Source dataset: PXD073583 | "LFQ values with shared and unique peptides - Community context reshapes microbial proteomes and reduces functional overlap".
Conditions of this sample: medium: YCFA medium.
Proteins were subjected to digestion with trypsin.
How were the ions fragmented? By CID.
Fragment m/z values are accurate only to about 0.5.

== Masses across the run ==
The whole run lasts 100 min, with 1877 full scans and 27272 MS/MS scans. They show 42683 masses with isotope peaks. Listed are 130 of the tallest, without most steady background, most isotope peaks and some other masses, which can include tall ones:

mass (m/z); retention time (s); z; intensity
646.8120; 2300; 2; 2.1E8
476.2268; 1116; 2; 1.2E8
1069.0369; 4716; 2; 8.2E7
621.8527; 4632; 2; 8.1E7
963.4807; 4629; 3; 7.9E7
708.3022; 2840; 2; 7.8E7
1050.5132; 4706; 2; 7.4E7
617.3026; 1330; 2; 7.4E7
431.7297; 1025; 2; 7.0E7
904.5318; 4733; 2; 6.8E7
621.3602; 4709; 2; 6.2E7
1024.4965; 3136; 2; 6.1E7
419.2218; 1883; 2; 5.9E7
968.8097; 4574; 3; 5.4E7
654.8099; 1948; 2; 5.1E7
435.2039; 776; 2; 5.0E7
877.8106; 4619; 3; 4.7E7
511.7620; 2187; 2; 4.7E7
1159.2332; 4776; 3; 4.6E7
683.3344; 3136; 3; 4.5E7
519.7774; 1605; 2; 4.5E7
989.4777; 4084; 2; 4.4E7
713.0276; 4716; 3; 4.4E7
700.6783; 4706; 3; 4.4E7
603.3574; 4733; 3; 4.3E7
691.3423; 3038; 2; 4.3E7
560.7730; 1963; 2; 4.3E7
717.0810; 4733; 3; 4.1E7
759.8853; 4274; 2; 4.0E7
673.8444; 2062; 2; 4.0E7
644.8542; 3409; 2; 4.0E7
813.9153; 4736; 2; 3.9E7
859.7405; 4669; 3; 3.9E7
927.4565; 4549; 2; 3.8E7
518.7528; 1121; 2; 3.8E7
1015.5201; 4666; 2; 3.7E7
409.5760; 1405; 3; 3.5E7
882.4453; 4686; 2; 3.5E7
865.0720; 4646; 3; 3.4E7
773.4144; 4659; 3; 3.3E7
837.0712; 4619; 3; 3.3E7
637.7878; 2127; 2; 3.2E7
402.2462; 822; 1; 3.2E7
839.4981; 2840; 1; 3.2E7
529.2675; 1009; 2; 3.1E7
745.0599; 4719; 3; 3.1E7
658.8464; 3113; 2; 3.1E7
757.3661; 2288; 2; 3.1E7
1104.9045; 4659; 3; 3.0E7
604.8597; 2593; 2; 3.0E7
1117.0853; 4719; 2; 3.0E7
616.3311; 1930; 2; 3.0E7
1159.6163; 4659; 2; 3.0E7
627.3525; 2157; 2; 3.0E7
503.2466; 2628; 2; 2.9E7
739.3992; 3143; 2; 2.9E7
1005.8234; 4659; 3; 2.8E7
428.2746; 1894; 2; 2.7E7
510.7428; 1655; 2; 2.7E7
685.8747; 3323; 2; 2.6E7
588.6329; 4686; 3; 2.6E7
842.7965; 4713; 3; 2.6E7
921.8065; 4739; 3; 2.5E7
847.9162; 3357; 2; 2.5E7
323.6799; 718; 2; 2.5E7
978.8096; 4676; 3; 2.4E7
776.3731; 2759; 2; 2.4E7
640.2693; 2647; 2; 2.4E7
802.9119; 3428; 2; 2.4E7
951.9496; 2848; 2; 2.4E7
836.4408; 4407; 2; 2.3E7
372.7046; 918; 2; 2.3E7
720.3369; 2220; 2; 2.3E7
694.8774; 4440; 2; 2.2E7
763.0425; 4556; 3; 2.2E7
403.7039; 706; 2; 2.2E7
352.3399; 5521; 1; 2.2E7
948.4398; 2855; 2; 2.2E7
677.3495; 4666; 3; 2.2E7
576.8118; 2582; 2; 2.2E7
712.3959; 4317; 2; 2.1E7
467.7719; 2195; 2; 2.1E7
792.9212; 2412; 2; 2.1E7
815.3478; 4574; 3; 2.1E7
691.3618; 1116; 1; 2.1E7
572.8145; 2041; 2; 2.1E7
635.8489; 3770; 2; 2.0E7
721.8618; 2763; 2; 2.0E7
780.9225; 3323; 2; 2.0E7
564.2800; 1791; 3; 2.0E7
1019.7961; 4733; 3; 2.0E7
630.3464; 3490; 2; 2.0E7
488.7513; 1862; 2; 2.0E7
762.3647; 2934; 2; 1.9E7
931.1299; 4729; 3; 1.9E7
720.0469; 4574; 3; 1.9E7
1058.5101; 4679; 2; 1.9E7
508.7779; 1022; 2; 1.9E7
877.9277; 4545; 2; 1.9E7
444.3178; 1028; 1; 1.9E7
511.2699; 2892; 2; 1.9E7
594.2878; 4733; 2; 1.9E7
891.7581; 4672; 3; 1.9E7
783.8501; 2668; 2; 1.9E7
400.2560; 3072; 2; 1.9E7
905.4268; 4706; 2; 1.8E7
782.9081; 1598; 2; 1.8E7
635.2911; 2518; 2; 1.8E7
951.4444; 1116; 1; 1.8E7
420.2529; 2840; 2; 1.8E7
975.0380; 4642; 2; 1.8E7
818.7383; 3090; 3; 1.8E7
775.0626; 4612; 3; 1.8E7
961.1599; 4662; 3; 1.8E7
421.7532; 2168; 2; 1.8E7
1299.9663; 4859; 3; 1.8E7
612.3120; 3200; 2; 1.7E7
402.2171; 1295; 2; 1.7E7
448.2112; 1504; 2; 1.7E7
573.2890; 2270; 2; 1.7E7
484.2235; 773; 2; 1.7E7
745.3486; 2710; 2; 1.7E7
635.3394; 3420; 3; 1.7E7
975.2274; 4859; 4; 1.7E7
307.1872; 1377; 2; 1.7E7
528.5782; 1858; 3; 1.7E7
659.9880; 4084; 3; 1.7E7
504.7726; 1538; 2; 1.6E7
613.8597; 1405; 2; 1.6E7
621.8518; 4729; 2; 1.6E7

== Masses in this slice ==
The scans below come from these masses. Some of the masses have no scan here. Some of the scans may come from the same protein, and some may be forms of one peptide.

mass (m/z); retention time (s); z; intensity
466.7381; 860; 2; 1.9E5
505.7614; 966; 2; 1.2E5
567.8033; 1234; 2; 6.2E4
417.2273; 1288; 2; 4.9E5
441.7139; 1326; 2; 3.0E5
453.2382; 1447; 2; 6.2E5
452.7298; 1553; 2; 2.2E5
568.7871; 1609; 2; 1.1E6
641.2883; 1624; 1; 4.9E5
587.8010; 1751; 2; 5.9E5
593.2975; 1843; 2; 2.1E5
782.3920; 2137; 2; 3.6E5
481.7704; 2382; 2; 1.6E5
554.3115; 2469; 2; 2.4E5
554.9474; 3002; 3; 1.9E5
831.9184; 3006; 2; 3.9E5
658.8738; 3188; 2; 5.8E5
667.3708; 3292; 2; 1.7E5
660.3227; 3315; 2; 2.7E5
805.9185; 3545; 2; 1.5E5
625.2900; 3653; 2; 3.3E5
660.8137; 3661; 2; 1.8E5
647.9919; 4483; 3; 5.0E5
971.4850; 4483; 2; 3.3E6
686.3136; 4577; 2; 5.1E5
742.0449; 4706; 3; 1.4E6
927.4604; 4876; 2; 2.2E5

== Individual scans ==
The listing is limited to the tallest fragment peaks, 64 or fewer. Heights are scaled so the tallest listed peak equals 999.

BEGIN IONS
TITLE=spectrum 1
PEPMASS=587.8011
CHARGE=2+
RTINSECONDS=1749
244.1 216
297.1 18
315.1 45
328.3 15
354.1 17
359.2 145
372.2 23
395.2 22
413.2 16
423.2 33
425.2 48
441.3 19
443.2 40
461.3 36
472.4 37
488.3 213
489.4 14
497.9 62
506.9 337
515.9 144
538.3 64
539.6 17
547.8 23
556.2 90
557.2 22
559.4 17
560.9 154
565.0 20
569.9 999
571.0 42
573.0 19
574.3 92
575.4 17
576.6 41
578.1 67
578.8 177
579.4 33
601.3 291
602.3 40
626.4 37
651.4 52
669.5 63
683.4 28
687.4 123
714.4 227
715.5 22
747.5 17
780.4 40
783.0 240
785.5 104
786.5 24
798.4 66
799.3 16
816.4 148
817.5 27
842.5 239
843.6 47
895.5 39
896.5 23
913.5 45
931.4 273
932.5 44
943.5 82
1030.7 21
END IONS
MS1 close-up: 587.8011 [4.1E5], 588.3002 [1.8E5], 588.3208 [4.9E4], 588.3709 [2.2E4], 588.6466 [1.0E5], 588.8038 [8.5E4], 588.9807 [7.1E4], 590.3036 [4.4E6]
Top candidate: GSSTGALIEDPK (confident, 99%)
From: Ig-like domain (Group 2) (SAMN02745229_02748, A0A1M5ZVN4, Butyrivibrio fibrisolvens)
Identified fragments: {"y2": 244.1, "b4-H2O": 315.1, "y3": 359.2, "b5-H2O": 372.2, "b6-H2O": 443.2, "b6": 461.3, "y9^2+": 472.4, "y4": 488.3, "y4 M+1": 489.4, "y10-H2O^2+": 506.9, "y10^2+": 515.9, "b7": 574.3, "b7 M+1": 575.4, "prec-H2O^2+": 578.8, "y5": 601.3, "y5 M+1": 602.3, "b8-H2O": 669.5, "b8": 687.4, "y6": 714.4, "y6 M+1": 715.5, "y7": 785.5, "y7 M+1": 786.5, "b9-H2O": 798.4, "b9-H2O M+1": 799.3, "b9": 816.4, "b9 M+1": 817.5, "y8": 842.5, "y8 M+1": 843.6, "b10-H2O": 913.5, "b10": 931.4, "b10 M+1": 932.5, "y9": 943.5, "y10": 1030.7}

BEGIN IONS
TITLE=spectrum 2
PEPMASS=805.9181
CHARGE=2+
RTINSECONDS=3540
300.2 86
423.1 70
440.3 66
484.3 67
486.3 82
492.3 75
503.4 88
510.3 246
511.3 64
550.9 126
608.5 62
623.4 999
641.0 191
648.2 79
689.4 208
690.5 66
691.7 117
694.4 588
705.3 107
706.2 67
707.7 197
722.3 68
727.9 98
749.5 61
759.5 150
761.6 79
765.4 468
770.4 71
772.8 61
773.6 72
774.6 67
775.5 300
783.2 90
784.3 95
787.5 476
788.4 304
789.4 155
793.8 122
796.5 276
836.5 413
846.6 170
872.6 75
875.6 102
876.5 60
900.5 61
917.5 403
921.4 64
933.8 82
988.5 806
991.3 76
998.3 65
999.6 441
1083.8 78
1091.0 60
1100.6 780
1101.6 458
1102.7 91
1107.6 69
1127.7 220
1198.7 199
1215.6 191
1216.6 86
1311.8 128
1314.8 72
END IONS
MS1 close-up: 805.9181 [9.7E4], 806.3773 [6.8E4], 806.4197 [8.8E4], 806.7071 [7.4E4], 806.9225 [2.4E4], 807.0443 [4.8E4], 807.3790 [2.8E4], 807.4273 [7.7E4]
Top candidate: IWLAQYAAAPTYSR (confident, 99%)
From: Ig-like domain (Group 2) (SAMN02745229_02748, A0A1M5ZVN4, Butyrivibrio fibrisolvens)
Identified fragments: {"b2": 300.2, "b4": 484.3, "y5": 623.4, "y6": 694.4, "y13^2+": 749.5, "y7": 765.4, "b6": 775.5, "y8": 836.5, "b7": 846.6, "b8-NH3": 900.5, "b8": 917.5, "b9": 988.5, "y9": 999.6, "y10": 1127.7, "y11": 1198.7, "y12": 1311.8}

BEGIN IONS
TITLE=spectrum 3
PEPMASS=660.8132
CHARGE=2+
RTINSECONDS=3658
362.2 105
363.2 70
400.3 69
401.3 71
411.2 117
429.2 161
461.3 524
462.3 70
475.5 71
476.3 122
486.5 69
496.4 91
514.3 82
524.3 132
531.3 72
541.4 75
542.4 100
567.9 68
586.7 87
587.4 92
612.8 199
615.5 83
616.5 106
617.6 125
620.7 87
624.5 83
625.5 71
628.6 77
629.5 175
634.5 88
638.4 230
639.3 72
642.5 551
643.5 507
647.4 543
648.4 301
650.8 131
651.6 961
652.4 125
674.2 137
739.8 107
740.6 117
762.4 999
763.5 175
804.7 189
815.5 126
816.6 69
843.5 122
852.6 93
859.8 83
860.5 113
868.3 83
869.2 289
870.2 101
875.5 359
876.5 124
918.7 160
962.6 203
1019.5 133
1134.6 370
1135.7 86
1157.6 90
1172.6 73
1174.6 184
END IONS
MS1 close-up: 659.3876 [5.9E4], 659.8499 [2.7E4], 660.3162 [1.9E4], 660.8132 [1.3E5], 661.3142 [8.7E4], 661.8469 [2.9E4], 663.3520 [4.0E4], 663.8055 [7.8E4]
Top candidate: WN(deam)GSIDWSQVK (confident, 99%)
From: Ig-like domain (Group 2) (SAMN02745229_02748, A0A1M5ZVN4, Butyrivibrio fibrisolvens)
Identified fragments: {"b4-NH3": 429.2, "y4": 461.3, "y4 M+1": 462.3, "a5": 531.3, "b5-H2O": 541.4, "b5-NH3": 542.4, "y10^2+": 567.9, "y5": 647.4, "y5 M+1": 648.4, "prec-H2O^2+": 651.6, "b6": 674.2, "y6": 762.4, "y6 M+1": 763.5, "b7": 860.5, "y7": 875.5, "y7 M+1": 876.5, "y8": 962.6, "y9": 1019.5, "y10": 1134.6, "y10 M+1": 1135.7, "b10-NH3": 1157.6, "b10": 1174.6}

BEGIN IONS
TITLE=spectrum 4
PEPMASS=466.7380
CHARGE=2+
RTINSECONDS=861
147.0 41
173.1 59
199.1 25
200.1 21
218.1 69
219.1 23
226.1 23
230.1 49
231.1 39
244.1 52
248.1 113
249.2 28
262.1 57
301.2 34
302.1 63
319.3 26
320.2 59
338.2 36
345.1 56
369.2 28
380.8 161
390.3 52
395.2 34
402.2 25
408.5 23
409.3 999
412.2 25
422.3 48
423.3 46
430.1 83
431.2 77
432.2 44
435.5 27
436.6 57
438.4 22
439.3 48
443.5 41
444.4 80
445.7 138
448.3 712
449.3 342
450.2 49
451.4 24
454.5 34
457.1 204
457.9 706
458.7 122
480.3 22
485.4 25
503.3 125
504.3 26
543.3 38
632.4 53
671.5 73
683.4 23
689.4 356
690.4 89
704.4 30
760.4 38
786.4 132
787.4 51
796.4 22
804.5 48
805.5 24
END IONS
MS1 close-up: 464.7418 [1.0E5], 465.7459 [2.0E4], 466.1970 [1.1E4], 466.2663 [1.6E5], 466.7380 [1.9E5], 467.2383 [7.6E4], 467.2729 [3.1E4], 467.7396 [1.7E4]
Top candidate: DGAGELKDK (confident, 99%)
From: Ig-like domain (Group 2) (SAMN02745229_02748, A0A1M5ZVN4, Butyrivibrio fibrisolvens)
Identified fragments: {"y1": 147.0, "b2": 173.1, "b3-H2O": 226.1, "b3": 244.1, "y2": 262.1, "b4": 301.2, "y7^2+": 380.8, "y3": 390.3, "a5": 402.2, "y8^2+": 409.3, "b5-H2O": 412.2, "b5": 430.1, "prec-H2O^2+": 457.9, "y4-H2O": 485.4, "y4": 503.3, "y4 M+1": 504.3, "b6": 543.3, "y5": 632.4, "y6": 689.4, "y6 M+1": 690.4, "y7": 760.4, "b8": 786.4, "b8 M+1": 787.4}

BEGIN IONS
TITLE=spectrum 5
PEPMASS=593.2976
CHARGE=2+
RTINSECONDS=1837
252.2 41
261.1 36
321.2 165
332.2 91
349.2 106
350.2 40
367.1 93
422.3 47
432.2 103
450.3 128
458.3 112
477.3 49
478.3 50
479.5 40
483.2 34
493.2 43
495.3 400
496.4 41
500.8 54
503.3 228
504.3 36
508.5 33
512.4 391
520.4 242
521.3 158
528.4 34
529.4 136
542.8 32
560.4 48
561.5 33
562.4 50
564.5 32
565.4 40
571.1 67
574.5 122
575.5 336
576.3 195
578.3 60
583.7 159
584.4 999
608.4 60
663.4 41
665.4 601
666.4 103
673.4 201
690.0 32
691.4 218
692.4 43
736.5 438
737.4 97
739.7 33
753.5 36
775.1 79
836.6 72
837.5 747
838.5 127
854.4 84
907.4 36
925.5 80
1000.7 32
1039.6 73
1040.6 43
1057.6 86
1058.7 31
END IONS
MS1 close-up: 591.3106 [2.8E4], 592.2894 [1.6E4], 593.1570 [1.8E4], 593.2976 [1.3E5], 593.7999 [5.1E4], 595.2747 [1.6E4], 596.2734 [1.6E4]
Top candidate: GAGYTAGIYANK (confident, 99%)
From: Ig-like domain (Group 2) (SAMN02745229_02748, A0A1M5ZVN4, Butyrivibrio fibrisolvens)
Identified fragments: {"y2": 261.1, "a4": 321.2, "y3": 332.2, "b4": 349.2, "a5": 422.3, "b5-H2O": 432.2, "b5": 450.3, "y4-H2O": 477.3, "y4-NH3": 478.3, "a6": 493.2, "y4": 495.3, "y4 M+1": 496.4, "y9^2+": 500.8, "b6-H2O": 503.3, "b6-H2O M+1": 504.3, "y10^2+": 529.4, "b7-H2O": 560.4, "b7": 578.3, "prec-H2O^2+": 584.4, "y5": 608.4, "a8": 663.4, "y6": 665.4, "y6 M+1": 666.4, "b8-H2O": 673.4, "b8": 691.4, "b8 M+1": 692.4, "y7": 736.5, "y7 M+1": 737.4, "y8": 837.5, "y8 M+1": 838.5, "b9": 854.4, "b10-H2O": 907.4, "b10": 925.5, "y9": 1000.7, "y10": 1057.6, "y10 M+1": 1058.7}

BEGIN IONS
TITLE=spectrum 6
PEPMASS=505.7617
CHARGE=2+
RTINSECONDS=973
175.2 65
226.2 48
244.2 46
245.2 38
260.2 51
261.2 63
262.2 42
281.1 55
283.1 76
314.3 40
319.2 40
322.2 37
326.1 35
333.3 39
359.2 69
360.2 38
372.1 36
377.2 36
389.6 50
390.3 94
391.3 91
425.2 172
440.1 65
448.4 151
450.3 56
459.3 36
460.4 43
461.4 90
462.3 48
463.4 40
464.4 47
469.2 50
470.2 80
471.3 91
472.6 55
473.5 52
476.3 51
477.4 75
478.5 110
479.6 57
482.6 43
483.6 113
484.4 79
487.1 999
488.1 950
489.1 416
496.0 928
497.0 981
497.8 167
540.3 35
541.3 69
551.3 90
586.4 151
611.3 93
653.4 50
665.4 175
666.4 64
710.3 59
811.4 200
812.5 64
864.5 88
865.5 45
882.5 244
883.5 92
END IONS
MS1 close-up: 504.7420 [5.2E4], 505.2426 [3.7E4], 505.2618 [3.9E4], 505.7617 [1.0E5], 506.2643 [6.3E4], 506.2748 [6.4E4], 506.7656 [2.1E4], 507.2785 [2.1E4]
Top candidate: KATVADYDK (confident, 99%)
From: Ig-like domain (Group 2) (SAMN02745229_02748, A0A1M5ZVN4, Butyrivibrio fibrisolvens)
Identified fragments: {"y2-H2O": 244.2, "y3": 425.2, "b5": 471.3, "prec-H2O^2+": 497.0, "y4": 540.3, "b6": 586.4, "y5": 611.3, "y6": 710.3, "y7": 811.4, "y7 M+1": 812.5, "b8": 864.5, "y8": 882.5, "y8 M+1": 883.5}

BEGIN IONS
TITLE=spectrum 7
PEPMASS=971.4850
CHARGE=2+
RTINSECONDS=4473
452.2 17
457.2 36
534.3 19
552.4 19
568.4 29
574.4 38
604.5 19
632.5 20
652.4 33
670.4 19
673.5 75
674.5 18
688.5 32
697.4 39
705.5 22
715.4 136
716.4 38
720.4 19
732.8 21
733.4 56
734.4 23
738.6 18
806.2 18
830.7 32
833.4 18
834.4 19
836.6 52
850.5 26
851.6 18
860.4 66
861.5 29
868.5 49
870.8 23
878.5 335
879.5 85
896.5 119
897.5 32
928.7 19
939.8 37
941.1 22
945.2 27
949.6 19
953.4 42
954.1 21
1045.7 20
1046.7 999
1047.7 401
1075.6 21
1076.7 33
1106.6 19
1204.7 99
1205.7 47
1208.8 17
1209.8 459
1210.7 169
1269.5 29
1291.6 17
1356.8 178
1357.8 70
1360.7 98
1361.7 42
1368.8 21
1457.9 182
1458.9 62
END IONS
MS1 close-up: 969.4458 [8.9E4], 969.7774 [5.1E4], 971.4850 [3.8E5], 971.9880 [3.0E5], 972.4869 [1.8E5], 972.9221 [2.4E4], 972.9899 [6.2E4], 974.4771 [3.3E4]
Top candidate: YTGYTFYPLYVQDIAK (confident, 99%)
From: Peptide/nickel transport system substrate-binding protein (SAMN02745229_00618, A0A1M5TTC9, Butyrivibrio fibrisolvens)
Identified fragments: {"b5-H2O": 568.4, "y5": 574.4, "y6": 673.5, "y6 M+1": 674.5, "a6": 705.5, "b6-H2O": 715.4, "b6": 733.4, "b6 M+1": 734.4, "y7": 836.6, "a7": 868.5, "b7-H2O": 878.5, "b7-H2O M+1": 879.5, "b7": 896.5, "b7 M+1": 897.5, "y9": 1046.7, "y9 M+1": 1047.7, "b9": 1106.6, "y10": 1209.8, "y10 M+1": 1210.7, "y11": 1356.8, "y11 M+1": 1357.8, "b11": 1368.8, "y12": 1457.9, "y12 M+1": 1458.9}

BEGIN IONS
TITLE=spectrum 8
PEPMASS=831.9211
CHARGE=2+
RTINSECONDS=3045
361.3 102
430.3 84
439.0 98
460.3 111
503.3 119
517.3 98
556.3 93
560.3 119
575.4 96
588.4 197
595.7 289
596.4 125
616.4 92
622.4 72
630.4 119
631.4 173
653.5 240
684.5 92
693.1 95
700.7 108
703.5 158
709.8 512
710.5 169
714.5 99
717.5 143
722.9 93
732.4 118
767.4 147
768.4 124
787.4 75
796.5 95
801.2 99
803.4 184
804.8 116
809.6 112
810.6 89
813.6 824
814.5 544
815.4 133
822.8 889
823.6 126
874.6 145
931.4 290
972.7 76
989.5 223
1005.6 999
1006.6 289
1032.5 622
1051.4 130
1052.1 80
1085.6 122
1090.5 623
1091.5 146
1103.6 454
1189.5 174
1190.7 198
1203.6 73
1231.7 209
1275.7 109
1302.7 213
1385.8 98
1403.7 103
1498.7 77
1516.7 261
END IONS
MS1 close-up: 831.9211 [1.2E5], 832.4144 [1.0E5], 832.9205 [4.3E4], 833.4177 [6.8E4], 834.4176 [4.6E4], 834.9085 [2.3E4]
Top candidate: AFAAAQATVDEAEQIK (confident, 99%)
From: Peptide/nickel transport system substrate-binding protein (SAMN02745229_00618, A0A1M5TTC9, Butyrivibrio fibrisolvens)
Identified fragments: {"b4": 361.3, "y4": 517.3, "b6": 560.3, "y5": 588.4, "y11^2+": 616.4, "b7": 631.4, "y6": 717.5, "y14^2+": 722.9, "b8": 732.4, "y15-H2O^2+": 787.4, "y15^2+": 796.5, "a9": 803.4, "b9-H2O": 813.6, "b9-H2O M+1": 814.5, "prec-H2O^2+": 822.8, "y8": 931.4, "y9": 1032.5, "y10-H2O": 1085.6, "y10": 1103.6, "y11": 1231.7, "b13": 1275.7, "y12": 1302.7, "b14-H2O": 1385.8, "b14": 1403.7, "b15-H2O": 1498.7, "b15": 1516.7}

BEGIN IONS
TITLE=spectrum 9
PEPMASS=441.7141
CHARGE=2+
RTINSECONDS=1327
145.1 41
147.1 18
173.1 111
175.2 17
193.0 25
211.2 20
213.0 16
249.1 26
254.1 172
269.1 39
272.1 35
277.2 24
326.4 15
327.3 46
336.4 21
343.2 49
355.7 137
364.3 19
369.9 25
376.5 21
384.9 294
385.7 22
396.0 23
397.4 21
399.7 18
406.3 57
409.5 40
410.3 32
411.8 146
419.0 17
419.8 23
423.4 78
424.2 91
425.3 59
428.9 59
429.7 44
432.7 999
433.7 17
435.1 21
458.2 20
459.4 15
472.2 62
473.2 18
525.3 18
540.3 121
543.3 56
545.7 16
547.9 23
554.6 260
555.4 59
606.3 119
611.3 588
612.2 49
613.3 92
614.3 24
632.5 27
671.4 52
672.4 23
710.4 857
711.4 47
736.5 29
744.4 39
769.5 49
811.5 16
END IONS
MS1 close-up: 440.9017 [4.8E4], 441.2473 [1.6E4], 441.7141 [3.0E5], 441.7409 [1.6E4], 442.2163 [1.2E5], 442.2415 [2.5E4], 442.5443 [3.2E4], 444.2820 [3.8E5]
Relative to scan 6, this peptide measures about 128.10 Da lighter. The peaks in common include scan 6's y4, y5 and y6. Moved by the same mass: that scan's b5 to 343.2 (b4 here), b6 to 458.2 (b5 here), b8 to 736.5 (b7 here).
Top candidate: ATVADYDK (confident, 99%)
From: Ig-like domain (Group 2) (SAMN02745229_02748, A0A1M5ZVN4, Butyrivibrio fibrisolvens)
Identified fragments: {"a2": 145.1, "y1": 147.1, "b2": 173.1, "b3-H2O": 254.1, "b3": 272.1, "b4": 343.2, "y6^2+": 355.7, "y7^2+": 406.3, "prec-H2O^2+": 432.7, "b5": 458.2, "y4": 540.3, "y5": 611.3, "y5 M+1": 612.2, "y6": 710.4, "y6 M+1": 711.4, "b7": 736.5}

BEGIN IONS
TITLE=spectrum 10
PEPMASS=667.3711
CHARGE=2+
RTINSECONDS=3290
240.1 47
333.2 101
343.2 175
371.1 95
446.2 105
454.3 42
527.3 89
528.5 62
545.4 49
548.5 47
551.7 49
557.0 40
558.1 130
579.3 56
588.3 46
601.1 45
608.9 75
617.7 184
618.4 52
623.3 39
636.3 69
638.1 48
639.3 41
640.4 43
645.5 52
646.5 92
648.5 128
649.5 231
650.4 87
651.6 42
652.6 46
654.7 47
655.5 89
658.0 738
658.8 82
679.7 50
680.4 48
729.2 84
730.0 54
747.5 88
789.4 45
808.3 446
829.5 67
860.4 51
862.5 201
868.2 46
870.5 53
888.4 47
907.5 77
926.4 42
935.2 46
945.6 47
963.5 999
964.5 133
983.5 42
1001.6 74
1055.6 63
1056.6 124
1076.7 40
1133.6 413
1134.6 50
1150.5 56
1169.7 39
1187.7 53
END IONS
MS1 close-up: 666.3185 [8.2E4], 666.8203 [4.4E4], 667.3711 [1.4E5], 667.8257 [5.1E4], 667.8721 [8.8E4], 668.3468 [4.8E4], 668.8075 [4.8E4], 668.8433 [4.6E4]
Top candidate: VTGITDTTVIWK (confident, 99%)
From: Ig-like domain (Group 2) (SAMN02745229_02748, A0A1M5ZVN4, Butyrivibrio fibrisolvens)
Identified fragments: {"b3-H2O": 240.1, "y2": 333.2, "a4": 343.2, "b4": 371.1, "y3": 446.2, "b5-H2O": 454.3, "y4-H2O": 527.3, "y4": 545.4, "y11^2+": 617.7, "y5": 646.5, "prec-H2O^2+": 658.0, "y6": 747.5, "b8": 789.4, "y7": 862.5, "b9-H2O": 870.5, "b9": 888.4, "y8-H2O": 945.6, "y8": 963.5, "y8 M+1": 964.5, "b10-H2O": 983.5, "b10": 1001.6, "y9": 1076.7, "y10": 1133.6, "y10 M+1": 1134.6, "b11-H2O": 1169.7, "b11": 1187.7}

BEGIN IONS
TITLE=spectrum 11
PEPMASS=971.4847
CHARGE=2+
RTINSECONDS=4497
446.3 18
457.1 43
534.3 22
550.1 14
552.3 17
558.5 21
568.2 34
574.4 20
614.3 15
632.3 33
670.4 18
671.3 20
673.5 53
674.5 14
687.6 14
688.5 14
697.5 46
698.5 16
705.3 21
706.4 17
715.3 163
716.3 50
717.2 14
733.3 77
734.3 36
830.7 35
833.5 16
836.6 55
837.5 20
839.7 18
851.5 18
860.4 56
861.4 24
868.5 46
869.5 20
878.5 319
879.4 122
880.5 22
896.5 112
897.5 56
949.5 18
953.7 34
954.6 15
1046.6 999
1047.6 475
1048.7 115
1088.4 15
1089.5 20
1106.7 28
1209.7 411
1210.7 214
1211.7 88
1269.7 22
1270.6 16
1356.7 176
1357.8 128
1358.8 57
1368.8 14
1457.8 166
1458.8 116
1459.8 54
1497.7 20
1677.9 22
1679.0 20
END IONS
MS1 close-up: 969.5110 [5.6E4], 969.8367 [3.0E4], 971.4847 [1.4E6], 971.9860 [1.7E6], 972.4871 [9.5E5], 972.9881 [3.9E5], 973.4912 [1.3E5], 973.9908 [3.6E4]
Same precursor as scan 7 and at about the same time. The peaks in common include that scan's b9, y5, y6, y7, y9, y10, y11 and y12.
Top candidate: YTGYTFYPLYVQDIAK (confident, 99%)
From: Peptide/nickel transport system substrate-binding protein (SAMN02745229_00618, A0A1M5TTC9, Butyrivibrio fibrisolvens)
Identified fragments: {"y4": 446.3, "b5-H2O": 568.2, "y5": 574.4, "y6": 673.5, "y6 M+1": 674.5, "a6": 705.3, "b6-H2O": 715.3, "b6": 733.3, "b6 M+1": 734.3, "y7": 836.6, "y7 M+1": 837.5, "a7": 868.5, "b7-H2O": 878.5, "b7-H2O M+1": 879.4, "b7": 896.5, "b7 M+1": 897.5, "y9": 1046.6, "y9 M+1": 1047.6, "b9": 1106.7, "y10": 1209.7, "y10 M+1": 1210.7, "b10": 1269.7, "b10 M+1": 1270.6, "y11": 1356.7, "y11 M+1": 1357.8, "y12": 1457.8, "y12 M+1": 1458.8, "y14": 1677.9, "y14 M+1": 1679.0}

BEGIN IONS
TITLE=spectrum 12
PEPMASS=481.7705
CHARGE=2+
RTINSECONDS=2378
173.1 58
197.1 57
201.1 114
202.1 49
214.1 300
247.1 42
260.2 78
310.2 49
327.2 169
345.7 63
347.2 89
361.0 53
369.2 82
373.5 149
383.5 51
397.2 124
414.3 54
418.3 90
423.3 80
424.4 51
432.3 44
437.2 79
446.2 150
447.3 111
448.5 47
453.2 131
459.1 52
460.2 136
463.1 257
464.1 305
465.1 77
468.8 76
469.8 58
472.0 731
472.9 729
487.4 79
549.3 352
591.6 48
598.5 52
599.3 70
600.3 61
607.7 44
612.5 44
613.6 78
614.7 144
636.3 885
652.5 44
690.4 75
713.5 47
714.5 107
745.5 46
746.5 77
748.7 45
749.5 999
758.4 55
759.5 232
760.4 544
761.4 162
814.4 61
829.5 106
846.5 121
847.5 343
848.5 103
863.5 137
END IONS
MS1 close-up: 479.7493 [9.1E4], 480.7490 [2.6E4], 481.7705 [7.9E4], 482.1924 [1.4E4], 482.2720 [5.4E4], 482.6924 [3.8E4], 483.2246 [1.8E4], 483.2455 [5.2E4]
Top candidate: VNLSMASIK (confident, 99%)
From: Ig-like domain (Group 2) (SAMN02745229_02748, A0A1M5ZVN4, Butyrivibrio fibrisolvens)
Identified fragments: {"b2-NH3": 197.1, "b2": 214.1, "y2": 260.2, "b3-NH3": 310.2, "b3": 327.2, "y3": 347.2, "b4-NH3": 397.2, "b4": 414.3, "y4": 418.3, "y8-H2O^2+": 423.3, "y8^2+": 432.3, "y5": 549.3, "b6-NH3": 599.3, "y6": 636.3, "y7": 749.5, "y8-NH3": 846.5, "y8": 863.5}

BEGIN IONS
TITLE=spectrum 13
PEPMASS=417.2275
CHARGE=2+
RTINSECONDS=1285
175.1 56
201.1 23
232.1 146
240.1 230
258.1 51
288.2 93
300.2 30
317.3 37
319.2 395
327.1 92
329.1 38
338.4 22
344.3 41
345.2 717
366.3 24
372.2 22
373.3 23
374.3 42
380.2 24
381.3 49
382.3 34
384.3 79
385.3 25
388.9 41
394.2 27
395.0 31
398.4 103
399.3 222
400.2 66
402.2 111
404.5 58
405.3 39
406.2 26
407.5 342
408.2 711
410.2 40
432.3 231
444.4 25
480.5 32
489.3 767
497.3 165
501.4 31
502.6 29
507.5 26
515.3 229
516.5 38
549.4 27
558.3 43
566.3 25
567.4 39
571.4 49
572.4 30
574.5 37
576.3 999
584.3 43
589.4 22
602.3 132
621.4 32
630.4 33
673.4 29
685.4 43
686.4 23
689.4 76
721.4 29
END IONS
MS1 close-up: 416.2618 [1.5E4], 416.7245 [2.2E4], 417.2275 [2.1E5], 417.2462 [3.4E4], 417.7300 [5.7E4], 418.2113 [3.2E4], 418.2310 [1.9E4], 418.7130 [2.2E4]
Top candidate: GSISGISGR (confident, 99%)
From: Ig-like domain (Group 2) (SAMN02745229_02748, A0A1M5ZVN4, Butyrivibrio fibrisolvens)
Identified fragments: {"y1": 175.1, "y2": 232.1, "b3-H2O": 240.1, "b3": 258.1, "y3": 319.2, "b4-H2O": 327.1, "b4": 345.2, "b5-H2O": 384.3, "b5-H2O M+1": 385.3, "b5": 402.2, "prec-H2O^2+": 408.2, "y4": 432.3, "y5": 489.3, "b6-H2O": 497.3, "b6": 515.3, "y6-H2O": 558.3, "y6": 576.3, "b7-H2O": 584.3, "b7": 602.3, "y7": 689.4}

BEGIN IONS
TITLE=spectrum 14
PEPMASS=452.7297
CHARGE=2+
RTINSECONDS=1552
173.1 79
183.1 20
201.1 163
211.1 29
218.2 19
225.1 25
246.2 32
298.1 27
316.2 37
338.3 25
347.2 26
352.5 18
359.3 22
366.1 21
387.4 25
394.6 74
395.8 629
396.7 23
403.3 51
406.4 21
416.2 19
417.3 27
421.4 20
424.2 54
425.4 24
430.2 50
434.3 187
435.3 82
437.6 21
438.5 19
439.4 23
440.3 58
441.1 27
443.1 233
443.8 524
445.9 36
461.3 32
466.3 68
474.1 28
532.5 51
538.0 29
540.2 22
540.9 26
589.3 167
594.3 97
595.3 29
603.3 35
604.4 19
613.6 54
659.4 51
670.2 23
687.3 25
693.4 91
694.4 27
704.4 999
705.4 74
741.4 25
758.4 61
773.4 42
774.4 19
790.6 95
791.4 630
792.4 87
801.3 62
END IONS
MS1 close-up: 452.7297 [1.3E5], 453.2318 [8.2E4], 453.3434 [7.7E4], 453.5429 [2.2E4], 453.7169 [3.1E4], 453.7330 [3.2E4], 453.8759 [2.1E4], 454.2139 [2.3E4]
Top candidate: ISDWNAAK (confident, 99%)
From: alpha-L-fucosidase (SAMN02745229_02851, A0A1M5ZZM6, Butyrivibrio fibrisolvens)
Identified fragments: {"a2": 173.1, "b2-H2O": 183.1, "b2": 201.1, "y2": 218.2, "b3-H2O": 298.1, "b3": 316.2, "y4": 403.3, "prec-H2O^2+": 443.8, "y5": 589.3, "a6": 659.4, "b6-NH3": 670.2, "y6": 704.4, "y6 M+1": 705.4, "b7-NH3": 741.4, "b7": 758.4, "y7-H2O": 773.4, "y7": 791.4, "y7 M+1": 792.4}

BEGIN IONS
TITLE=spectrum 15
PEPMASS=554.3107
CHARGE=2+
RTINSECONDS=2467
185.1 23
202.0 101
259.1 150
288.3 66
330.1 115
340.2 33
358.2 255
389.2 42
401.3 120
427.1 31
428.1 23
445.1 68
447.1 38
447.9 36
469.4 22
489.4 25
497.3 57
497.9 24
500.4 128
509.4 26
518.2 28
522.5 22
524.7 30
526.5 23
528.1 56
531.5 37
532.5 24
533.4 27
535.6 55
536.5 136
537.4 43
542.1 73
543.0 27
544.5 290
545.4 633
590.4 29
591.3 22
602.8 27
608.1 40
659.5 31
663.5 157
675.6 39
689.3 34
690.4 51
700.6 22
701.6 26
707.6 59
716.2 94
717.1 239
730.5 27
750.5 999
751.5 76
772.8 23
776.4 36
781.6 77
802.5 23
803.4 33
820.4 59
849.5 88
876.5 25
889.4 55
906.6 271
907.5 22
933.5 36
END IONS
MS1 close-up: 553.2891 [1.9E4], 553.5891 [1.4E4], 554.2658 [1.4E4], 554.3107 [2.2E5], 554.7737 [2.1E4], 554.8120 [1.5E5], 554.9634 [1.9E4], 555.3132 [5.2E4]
Top candidate: NSGVSYVIIR (confident, 99%)
From: Ig-like domain (Group 2) (SAMN02745229_02748, A0A1M5ZVN4, Butyrivibrio fibrisolvens)
Identified fragments: {"b2-NH3": 185.1, "b2": 202.0, "b3": 259.1, "y2": 288.3, "a4": 330.1, "b4-H2O": 340.2, "b4": 358.2, "y3": 401.3, "b5-H2O": 427.1, "y4": 500.4, "prec-H2O^2+": 545.4, "y5": 663.5, "b7-H2O": 689.3, "y6": 750.5, "y6 M+1": 751.5, "b8-H2O": 802.5, "b8-NH3": 803.4, "b8": 820.4, "y7": 849.5, "y8": 906.6, "y8 M+1": 907.5, "b9": 933.5}

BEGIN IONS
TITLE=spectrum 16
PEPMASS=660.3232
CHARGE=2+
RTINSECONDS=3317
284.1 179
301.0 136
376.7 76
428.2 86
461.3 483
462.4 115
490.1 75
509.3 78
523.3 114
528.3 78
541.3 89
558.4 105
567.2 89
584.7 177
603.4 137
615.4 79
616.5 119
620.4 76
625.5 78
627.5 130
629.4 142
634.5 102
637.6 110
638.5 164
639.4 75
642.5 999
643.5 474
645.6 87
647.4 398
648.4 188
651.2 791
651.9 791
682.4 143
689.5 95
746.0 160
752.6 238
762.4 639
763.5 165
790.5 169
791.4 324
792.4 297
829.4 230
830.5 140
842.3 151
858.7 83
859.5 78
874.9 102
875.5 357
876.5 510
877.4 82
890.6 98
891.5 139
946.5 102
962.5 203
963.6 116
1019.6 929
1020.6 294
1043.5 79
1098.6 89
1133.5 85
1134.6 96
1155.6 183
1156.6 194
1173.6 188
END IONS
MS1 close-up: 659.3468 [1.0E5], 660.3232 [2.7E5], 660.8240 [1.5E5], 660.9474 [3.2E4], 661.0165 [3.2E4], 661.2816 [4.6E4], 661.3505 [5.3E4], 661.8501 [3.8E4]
Compared with scan 3, the neutral mass is about 0.98 Da lighter. The peaks in common include that scan's y4, y5, y6, y7, y8 and y9.
Top candidate: WNGSIDWSQVK (confident, 99%)
From: Ig-like domain (Group 2) (SAMN02745229_02748, A0A1M5ZVN4, Butyrivibrio fibrisolvens)
Identified fragments: {"b2-NH3": 284.1, "b2": 301.0, "b4-NH3": 428.2, "y4": 461.3, "y4 M+1": 462.4, "b5-NH3": 541.3, "b5": 558.4, "y5-H2O": 629.4, "y5": 647.4, "y5 M+1": 648.4, "prec-H2O^2+": 651.2, "y6": 762.4, "y6 M+1": 763.5, "b7-NH3": 842.3, "y7": 875.5, "b8": 946.5, "y8": 962.5, "y8 M+1": 963.6, "y9": 1019.6, "y9 M+1": 1020.6, "y10": 1133.5, "b10-H2O": 1155.6, "b10-NH3": 1156.6, "b10": 1173.6}

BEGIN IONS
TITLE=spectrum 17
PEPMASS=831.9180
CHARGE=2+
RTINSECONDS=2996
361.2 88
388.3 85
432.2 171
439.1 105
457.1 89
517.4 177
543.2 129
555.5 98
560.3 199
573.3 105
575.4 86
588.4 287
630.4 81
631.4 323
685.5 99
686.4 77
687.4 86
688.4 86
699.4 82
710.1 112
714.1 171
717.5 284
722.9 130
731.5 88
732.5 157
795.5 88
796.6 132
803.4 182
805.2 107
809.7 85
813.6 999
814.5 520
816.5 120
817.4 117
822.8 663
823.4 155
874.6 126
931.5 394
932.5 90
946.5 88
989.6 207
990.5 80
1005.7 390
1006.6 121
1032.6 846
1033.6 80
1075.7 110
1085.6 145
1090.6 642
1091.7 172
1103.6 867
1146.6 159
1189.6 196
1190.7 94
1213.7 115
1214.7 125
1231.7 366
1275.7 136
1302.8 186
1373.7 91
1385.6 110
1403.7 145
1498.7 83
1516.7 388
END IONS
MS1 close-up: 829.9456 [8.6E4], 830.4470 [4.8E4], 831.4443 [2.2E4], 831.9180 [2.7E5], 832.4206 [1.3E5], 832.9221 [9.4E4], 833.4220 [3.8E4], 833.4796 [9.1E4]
The same precursor as scan 8. The peaks in common include scan 8's y6, y8, y9, y10, y11, y12, y14^2+ and y15^2+.
Top candidate: AFAAAQATVDEAEQIK (confident, 99%)
From: Peptide/nickel transport system substrate-binding protein (SAMN02745229_00618, A0A1M5TTC9, Butyrivibrio fibrisolvens)
Identified fragments: {"b4": 361.2, "y3": 388.3, "b5": 432.2, "y4": 517.4, "b6-NH3": 543.2, "b6": 560.3, "y5": 588.4, "b7": 631.4, "y13^2+": 687.4, "y6-H2O": 699.4, "y6": 717.5, "y14^2+": 722.9, "b8": 732.5, "y15^2+": 796.6, "prec-H2O^2+": 822.8, "y8": 931.5, "y8 M+1": 932.5, "b10": 946.5, "y9": 1032.6, "y9 M+1": 1033.6, "b11": 1075.7, "y10-H2O": 1085.6, "y10": 1103.6, "b12": 1146.6, "y11-H2O": 1213.7, "y11-NH3": 1214.7, "y11": 1231.7, "b13": 1275.7, "y12": 1302.8, "y13": 1373.7, "b14": 1403.7, "b15-H2O": 1498.7, "b15": 1516.7}

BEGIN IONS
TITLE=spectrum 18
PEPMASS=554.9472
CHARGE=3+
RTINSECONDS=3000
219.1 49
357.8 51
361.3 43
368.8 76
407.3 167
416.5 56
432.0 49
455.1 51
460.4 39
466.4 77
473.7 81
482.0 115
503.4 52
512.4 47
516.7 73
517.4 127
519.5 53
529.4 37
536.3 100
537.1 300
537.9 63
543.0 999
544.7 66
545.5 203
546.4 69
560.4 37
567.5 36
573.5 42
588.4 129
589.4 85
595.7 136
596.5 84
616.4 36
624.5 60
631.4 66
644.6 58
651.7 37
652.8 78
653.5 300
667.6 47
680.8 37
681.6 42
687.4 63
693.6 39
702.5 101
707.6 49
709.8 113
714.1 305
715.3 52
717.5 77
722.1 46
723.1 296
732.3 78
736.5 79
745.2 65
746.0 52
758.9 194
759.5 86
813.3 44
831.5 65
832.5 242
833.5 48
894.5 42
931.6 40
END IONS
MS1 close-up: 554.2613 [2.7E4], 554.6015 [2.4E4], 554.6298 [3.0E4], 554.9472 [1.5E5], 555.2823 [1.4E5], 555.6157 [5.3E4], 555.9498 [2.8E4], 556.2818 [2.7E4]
Same neutral mass as scan 17, in a different charge state and at about the same time. Shared peaks include scan 17's b6, b7, y4, y5, y6, y8, y13^2+ and y14^2+.
Top candidate: AFAAAQATVDEAEQIK (confident, 99%)
From: Peptide/nickel transport system substrate-binding protein (SAMN02745229_00618, A0A1M5TTC9, Butyrivibrio fibrisolvens)
Identified fragments: {"b2": 219.1, "b4": 361.3, "b9-H2O^2+": 407.3, "y8^2+": 466.4, "b10^2+": 473.7, "y4": 517.4, "b6": 560.4, "y5": 588.4, "y11^2+": 616.4, "b7": 631.4, "y13^2+": 687.4, "b14^2+": 702.5, "y14-H2O^2+": 714.1, "y6": 717.5, "y14^2+": 723.1, "b15^2+": 758.9, "b9": 831.5, "y7": 832.5, "y7 M+1": 833.5, "y8": 931.6}

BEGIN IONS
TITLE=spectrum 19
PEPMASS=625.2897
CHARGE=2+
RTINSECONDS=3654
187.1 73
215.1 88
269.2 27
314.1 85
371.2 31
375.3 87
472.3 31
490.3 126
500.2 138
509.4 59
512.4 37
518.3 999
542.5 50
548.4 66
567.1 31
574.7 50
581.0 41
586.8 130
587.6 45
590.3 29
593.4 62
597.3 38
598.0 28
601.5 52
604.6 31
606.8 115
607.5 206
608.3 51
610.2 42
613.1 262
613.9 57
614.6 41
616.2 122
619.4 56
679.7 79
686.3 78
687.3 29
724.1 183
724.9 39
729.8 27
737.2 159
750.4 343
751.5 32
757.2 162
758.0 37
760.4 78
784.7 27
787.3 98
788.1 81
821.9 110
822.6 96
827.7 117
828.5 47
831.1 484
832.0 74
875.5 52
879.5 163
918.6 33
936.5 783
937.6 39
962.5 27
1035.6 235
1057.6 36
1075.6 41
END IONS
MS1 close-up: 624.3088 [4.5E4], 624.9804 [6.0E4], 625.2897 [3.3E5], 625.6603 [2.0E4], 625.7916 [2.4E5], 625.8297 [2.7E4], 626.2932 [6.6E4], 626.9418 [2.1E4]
Top candidate: DVVGEMEDSIR (confident, 99%)
From: alpha-L-fucosidase (SAMN02745229_02851, A0A1M5ZZM6, Butyrivibrio fibrisolvens)
Identified fragments: {"a2": 187.1, "b2": 215.1, "b3": 314.1, "b4": 371.2, "y3": 375.3, "y4": 490.3, "b5": 500.2, "y9^2+": 518.3, "prec-H2O^2+": 616.2, "y5": 619.4, "y6": 750.4, "y6 M+1": 751.5, "b7": 760.4, "b8": 875.5, "y7": 879.5, "y8": 936.5, "y8 M+1": 937.6, "b9": 962.5, "y9": 1035.6, "b10-H2O": 1057.6, "b10": 1075.6}

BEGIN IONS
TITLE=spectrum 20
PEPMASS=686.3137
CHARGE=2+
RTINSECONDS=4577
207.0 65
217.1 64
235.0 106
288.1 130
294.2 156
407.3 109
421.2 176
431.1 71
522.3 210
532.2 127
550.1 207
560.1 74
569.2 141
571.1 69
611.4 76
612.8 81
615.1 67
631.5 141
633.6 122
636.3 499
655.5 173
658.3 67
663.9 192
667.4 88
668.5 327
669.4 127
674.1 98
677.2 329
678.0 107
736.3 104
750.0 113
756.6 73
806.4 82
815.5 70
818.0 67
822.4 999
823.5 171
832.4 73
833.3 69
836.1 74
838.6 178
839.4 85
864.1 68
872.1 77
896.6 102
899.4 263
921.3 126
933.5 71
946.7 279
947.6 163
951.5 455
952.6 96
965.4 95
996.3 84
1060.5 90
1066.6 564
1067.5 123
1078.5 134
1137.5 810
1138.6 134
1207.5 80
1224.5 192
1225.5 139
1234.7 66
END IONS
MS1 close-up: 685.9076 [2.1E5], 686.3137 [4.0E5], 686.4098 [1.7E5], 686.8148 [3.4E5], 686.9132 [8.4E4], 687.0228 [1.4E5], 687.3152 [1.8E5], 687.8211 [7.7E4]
Top candidate: FSADEWNDLFK (confident, 99%)
From: alpha-L-fucosidase (SAMN02745229_02851, A0A1M5ZZM6, Butyrivibrio fibrisolvens)
Identified fragments: {"a2": 207.0, "b2-H2O": 217.1, "b2": 235.0, "b3-H2O": 288.1, "y2": 294.2, "y3": 407.3, "b4": 421.2, "y4": 522.3, "b5-H2O": 532.2, "b5": 550.1, "y9^2+": 569.2, "y10^2+": 612.8, "y5": 636.3, "prec-H2O^2+": 677.2, "b6": 736.3, "y6": 822.4, "y6 M+1": 823.5, "b7-H2O": 832.4, "y7-H2O": 933.5, "y7": 951.5, "y7 M+1": 952.6, "b8": 965.4, "b9-H2O": 1060.5, "y8": 1066.6, "y8 M+1": 1067.5, "b9": 1078.5, "y9": 1137.5, "y9 M+1": 1138.6, "y10": 1224.5}

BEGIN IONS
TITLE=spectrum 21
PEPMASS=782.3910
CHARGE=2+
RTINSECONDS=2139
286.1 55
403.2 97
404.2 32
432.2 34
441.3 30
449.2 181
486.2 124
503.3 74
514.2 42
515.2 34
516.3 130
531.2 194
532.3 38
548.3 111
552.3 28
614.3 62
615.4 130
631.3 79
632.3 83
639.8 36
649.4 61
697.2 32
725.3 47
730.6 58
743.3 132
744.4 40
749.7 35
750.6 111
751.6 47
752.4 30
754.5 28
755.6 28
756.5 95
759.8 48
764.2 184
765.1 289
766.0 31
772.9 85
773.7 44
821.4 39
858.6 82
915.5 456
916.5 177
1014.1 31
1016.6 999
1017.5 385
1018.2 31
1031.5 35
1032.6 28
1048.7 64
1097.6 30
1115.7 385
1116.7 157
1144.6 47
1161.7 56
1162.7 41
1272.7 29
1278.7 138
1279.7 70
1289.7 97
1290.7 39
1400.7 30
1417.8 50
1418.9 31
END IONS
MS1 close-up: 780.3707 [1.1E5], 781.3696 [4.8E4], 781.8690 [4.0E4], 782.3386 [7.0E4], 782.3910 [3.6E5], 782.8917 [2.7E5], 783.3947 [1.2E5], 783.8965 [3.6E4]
Top candidate: NGNYVTGDQVIQGAK (confident, 99%)
From: Ig-like domain (Group 2) (SAMN02745229_02748, A0A1M5ZVN4, Butyrivibrio fibrisolvens)
Identified fragments: {"b3": 286.1, "y4": 403.2, "y4 M+1": 404.2, "b4-NH3": 432.2, "b4": 449.2, "y5": 516.3, "b5-NH3": 531.2, "b5-NH3 M+1": 532.3, "b5": 548.3, "y6": 615.4, "b6-H2O": 631.3, "b6-NH3": 632.3, "y12^2+": 639.8, "b6": 649.4, "y7": 743.3, "y7 M+1": 744.4, "b8": 821.4, "y8": 858.6, "y9": 915.5, "y9 M+1": 916.5, "y10": 1016.6, "y10 M+1": 1017.5, "b10-NH3": 1031.5, "b10-NH3 M+1": 1032.6, "y11-H2O": 1097.6, "y11": 1115.7, "y11 M+1": 1116.7, "b11-NH3": 1144.6, "b11": 1161.7, "b11 M+1": 1162.7, "b12-NH3": 1272.7, "y12": 1278.7, "y12 M+1": 1279.7, "b12": 1289.7, "b12 M+1": 1290.7, "b14-NH3": 1400.7, "b14": 1417.8, "b14 M+1": 1418.9}

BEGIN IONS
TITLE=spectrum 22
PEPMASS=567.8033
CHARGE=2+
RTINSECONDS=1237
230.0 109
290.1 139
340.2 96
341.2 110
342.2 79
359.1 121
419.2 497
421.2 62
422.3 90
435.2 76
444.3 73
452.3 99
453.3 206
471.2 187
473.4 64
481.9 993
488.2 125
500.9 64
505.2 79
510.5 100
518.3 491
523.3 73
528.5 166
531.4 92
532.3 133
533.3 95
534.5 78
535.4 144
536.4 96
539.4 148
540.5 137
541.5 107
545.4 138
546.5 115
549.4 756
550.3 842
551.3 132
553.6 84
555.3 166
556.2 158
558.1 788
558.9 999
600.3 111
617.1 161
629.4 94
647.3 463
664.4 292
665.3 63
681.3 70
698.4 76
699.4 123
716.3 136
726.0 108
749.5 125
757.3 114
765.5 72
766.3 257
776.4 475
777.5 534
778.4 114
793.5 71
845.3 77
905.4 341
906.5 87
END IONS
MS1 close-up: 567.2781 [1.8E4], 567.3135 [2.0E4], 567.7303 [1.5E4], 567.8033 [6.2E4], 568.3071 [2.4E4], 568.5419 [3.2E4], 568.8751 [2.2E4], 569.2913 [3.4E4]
Top candidate: GDGKIELSSTK (confident, 99%)
From: Ig-like domain (Group 2) (SAMN02745229_02748, A0A1M5ZVN4, Butyrivibrio fibrisolvens)
Identified fragments: {"b3": 230.0, "b4-H2O": 340.2, "b4-NH3": 341.2, "y4": 422.3, "b5-H2O or y8^2+": 453.3, "b5": 471.2, "y9^2+": 481.9, "y5-NH3": 518.3, "y5": 535.4, "y10^2+": 539.4, "prec-H2O^2+": 558.9, "b6": 600.3, "y6-NH3": 647.3, "y6": 664.4, "y6 M+1": 665.3, "y7": 777.5, "y7 M+1": 778.4, "y8": 905.4, "y8 M+1": 906.5}

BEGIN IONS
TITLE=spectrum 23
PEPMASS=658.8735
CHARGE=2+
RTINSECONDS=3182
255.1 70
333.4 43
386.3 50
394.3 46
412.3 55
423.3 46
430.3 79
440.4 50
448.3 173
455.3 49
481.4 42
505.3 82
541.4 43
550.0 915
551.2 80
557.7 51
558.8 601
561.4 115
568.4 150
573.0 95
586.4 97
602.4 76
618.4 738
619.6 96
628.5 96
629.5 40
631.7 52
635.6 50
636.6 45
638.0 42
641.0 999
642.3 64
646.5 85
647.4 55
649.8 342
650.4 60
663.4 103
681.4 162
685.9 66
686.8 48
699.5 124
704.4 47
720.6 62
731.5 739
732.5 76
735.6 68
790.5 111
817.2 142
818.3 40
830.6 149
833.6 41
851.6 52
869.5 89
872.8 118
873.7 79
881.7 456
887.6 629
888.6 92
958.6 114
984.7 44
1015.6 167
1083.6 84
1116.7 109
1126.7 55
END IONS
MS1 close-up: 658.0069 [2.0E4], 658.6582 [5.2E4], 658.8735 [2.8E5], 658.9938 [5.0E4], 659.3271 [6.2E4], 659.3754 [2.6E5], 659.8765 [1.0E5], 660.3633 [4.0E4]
Top candidate: LSTGAGVLGIDVSK (confident, 99%)
From: Ig-like domain (Group 2) (SAMN02745229_02748, A0A1M5ZVN4, Butyrivibrio fibrisolvens)
Identified fragments: {"y3": 333.4, "b5-H2O": 412.3, "y4": 448.3, "y12-H2O^2+": 550.0, "y12^2+": 558.8, "y5": 561.4, "b7-H2O": 568.4, "b7": 586.4, "y13^2+": 602.4, "y6": 618.4, "y6 M+1": 619.6, "prec-H2O^2+": 649.8, "b8-H2O": 681.4, "b8": 699.5, "y7": 731.5, "y7 M+1": 732.5, "y8": 830.6, "b10-H2O": 851.6, "b10": 869.5, "y9": 887.6, "y9 M+1": 888.6, "y10": 958.6, "b11": 984.7, "y11": 1015.6, "b12": 1083.6, "y12": 1116.7}

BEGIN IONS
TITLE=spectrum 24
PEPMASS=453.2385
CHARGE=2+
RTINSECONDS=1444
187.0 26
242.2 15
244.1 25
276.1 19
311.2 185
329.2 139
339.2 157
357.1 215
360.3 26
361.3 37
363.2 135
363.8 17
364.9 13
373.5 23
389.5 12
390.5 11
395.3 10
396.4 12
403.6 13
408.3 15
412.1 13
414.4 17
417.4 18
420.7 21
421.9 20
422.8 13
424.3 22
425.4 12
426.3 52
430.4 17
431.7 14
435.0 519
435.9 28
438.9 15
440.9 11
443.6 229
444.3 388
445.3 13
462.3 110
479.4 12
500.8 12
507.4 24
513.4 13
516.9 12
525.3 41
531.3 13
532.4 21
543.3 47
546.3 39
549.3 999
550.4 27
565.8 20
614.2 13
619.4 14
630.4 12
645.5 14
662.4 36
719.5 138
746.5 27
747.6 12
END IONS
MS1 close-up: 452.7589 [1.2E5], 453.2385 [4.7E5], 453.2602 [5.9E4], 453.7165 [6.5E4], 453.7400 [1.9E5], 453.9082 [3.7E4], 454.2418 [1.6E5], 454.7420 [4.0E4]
Top candidate: ADGISVSTR (confident, 99%)
From: Ig-like domain (Group 2) (SAMN02745229_02748, A0A1M5ZVN4, Butyrivibrio fibrisolvens)
Identified fragments: {"b2": 187.0, "b3": 244.1, "a4": 329.2, "b4-H2O": 339.2, "b4": 357.1, "y7^2+": 360.3, "y3": 363.2, "b5-H2O": 426.3, "y4": 462.3, "b6-H2O": 525.3, "b6": 543.3, "y5": 549.3, "y5 M+1": 550.4, "y6": 662.4, "y7": 719.5}

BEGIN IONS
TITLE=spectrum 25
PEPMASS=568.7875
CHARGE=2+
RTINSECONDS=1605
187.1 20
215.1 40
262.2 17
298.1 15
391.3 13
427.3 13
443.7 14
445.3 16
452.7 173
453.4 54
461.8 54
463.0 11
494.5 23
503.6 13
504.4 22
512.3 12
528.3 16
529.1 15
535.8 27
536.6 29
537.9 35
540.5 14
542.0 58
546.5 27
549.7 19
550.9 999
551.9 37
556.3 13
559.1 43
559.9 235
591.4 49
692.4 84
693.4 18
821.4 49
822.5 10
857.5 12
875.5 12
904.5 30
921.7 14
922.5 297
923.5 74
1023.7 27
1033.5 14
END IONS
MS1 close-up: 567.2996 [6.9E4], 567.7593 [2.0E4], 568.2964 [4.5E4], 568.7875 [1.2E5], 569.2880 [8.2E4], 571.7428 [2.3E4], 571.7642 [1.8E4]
Top candidate: LTTETSLEDK (confident, 99%)
From: Ig-like domain (Group 2) (SAMN02745229_02748, A0A1M5ZVN4, Butyrivibrio fibrisolvens)
Identified fragments: {"b2": 215.1, "y3": 391.3, "y8-H2O^2+": 452.7, "y8^2+": 461.8, "y4": 504.4, "b5": 546.5, "prec-H2O^2+": 559.9, "y5": 591.4, "y6": 692.4, "y6 M+1": 693.4, "y7": 821.4, "y7 M+1": 822.5, "b8": 875.5, "y8-H2O": 904.5, "y8": 922.5, "y8 M+1": 923.5, "y9": 1023.7}

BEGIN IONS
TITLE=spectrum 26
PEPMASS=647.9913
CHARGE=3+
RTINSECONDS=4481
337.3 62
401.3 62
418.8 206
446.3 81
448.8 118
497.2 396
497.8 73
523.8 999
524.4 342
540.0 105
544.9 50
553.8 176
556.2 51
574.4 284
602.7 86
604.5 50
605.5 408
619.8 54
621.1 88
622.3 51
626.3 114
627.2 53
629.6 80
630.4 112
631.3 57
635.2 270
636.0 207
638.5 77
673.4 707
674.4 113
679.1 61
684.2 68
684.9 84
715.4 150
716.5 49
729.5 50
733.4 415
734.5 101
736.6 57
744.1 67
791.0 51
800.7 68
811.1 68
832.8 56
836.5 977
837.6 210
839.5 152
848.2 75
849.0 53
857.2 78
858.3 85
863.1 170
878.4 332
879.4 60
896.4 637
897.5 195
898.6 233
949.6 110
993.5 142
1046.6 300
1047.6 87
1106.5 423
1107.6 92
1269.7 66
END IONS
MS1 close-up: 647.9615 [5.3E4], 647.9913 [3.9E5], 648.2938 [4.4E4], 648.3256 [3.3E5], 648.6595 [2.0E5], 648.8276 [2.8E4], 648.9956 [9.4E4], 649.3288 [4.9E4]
Same neutral mass as scan 11, at another charge and at about the same time. The peaks in common include scan 11's b7, b9, b10, y4, y5, y6, y7 and y9.
Top candidate: YTGYTFYPLYVQDIAK (confident, 99%)
From: Peptide/nickel transport system substrate-binding protein (SAMN02745229_00618, A0A1M5TTC9, Butyrivibrio fibrisolvens)
Identified fragments: {"y6^2+": 337.3, "y7^2+": 418.8, "y4": 446.3, "b7^2+": 448.8, "b8^2+": 497.2, "y9^2+": 523.8, "b9-H2O^2+": 544.9, "b9^2+": 553.8, "y5": 574.4, "y10^2+": 605.5, "b10-H2O^2+": 626.3, "b10^2+": 635.2, "y6": 673.4, "y6 M+1": 674.4, "y11^2+": 679.1, "b11^2+": 684.9, "b6-H2O": 715.4, "b6-H2O M+1": 716.5, "y12^2+": 729.5, "b6": 733.4, "b6 M+1": 734.5, "y13^2+": 811.1, "y7": 836.5, "y7 M+1": 837.6, "y14^2+": 839.5, "b14^2+": 863.1, "b7-H2O": 878.4, "b7-H2O M+1": 879.4, "b7": 896.4, "b7 M+1": 897.5, "b15^2+": 898.6, "y8": 949.6, "b8": 993.5, "y9": 1046.6, "y9 M+1": 1047.6, "b9": 1106.5, "b9 M+1": 1107.6, "b10": 1269.7}

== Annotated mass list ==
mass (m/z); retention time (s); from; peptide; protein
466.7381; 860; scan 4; DGAGELKDK; Ig-like domain (Group 2) (A0A1M5ZVN4)
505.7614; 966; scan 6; KATVADYDK; Ig-like domain (Group 2) (A0A1M5ZVN4)
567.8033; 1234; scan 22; GDGKIELSSTK; Ig-like domain (Group 2) (A0A1M5ZVN4)
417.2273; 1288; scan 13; GSISGISGR; Ig-like domain (Group 2) (A0A1M5ZVN4)
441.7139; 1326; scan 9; ATVADYDK; Ig-like domain (Group 2) (A0A1M5ZVN4)
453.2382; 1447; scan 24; ADGISVSTR; Ig-like domain (Group 2) (A0A1M5ZVN4)
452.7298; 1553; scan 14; ISDWNAAK; alpha-L-fucosidase (A0A1M5ZZM6)
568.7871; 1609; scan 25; LTTETSLEDK; Ig-like domain (Group 2) (A0A1M5ZVN4)
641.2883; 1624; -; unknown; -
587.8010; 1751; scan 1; GSSTGALIEDPK; Ig-like domain (Group 2) (A0A1M5ZVN4)
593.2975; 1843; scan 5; GAGYTAGIYANK; Ig-like domain (Group 2) (A0A1M5ZVN4)
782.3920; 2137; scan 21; NGNYVTGDQVIQGAK; Ig-like domain (Group 2) (A0A1M5ZVN4)
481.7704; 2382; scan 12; VNLSMASIK; Ig-like domain (Group 2) (A0A1M5ZVN4)
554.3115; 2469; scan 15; NSGVSYVIIR; Ig-like domain (Group 2) (A0A1M5ZVN4)
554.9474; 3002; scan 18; AFAAAQATVDEAEQIK; Peptide/nickel transport system substrate-binding protein (A0A1M5TTC9)
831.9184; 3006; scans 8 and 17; AFAAAQATVDEAEQIK; Peptide/nickel transport system substrate-binding protein (A0A1M5TTC9)
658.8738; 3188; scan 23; LSTGAGVLGIDVSK; Ig-like domain (Group 2) (A0A1M5ZVN4)
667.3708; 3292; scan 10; VTGITDTTVIWK; Ig-like domain (Group 2) (A0A1M5ZVN4)
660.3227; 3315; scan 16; WNGSIDWSQVK; Ig-like domain (Group 2) (A0A1M5ZVN4)
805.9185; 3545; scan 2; IWLAQYAAAPTYSR; Ig-like domain (Group 2) (A0A1M5ZVN4)
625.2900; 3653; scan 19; DVVGEMEDSIR; alpha-L-fucosidase (A0A1M5ZZM6)
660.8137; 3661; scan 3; WN(deam)GSIDWSQVK; Ig-like domain (Group 2) (A0A1M5ZVN4)
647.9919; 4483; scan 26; YTGYTFYPLYVQDIAK; Peptide/nickel transport system substrate-binding protein (A0A1M5TTC9)
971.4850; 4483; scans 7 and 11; YTGYTFYPLYVQDIAK; Peptide/nickel transport system substrate-binding protein (A0A1M5TTC9)
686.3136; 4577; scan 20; FSADEWNDLFK; alpha-L-fucosidase (A0A1M5ZZM6)
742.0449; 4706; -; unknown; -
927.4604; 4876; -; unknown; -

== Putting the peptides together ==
- Scans 1, 2, 3, 4, 5, 6, 9, 10, 12, 13, 15, 16, 21, 22, 23, 24 and 25: 16 peptides of Ig-like domain (Group 2) (SAMN02745229_02748, A0A1M5ZVN4, Butyrivibrio fibrisolvens). These scans cover residues 415-423, 763-772, 821-831, 847-858, 902-910, 925-933, 964-978, 987-1021, 1026-1037, 1097-1105, 1118-1129, 1146-1159 and 1171-1179 of its 1189 residues.
- Scans 7, 8, 11, 17, 18 and 26: 2 peptides of Peptide/nickel transport system substrate-binding protein (SAMN02745229_00618, A0A1M5TTC9, Butyrivibrio fibrisolvens). These scans cover residues 437-452 and 483-498 of its 503 residues.
- Scans 14, 19 and 20: 3 peptides of alpha-L-fucosidase (SAMN02745229_02851, A0A1M5ZZM6, Butyrivibrio fibrisolvens). These scans cover residues 100-110, 134-141 and 147-157 of its 489 residues.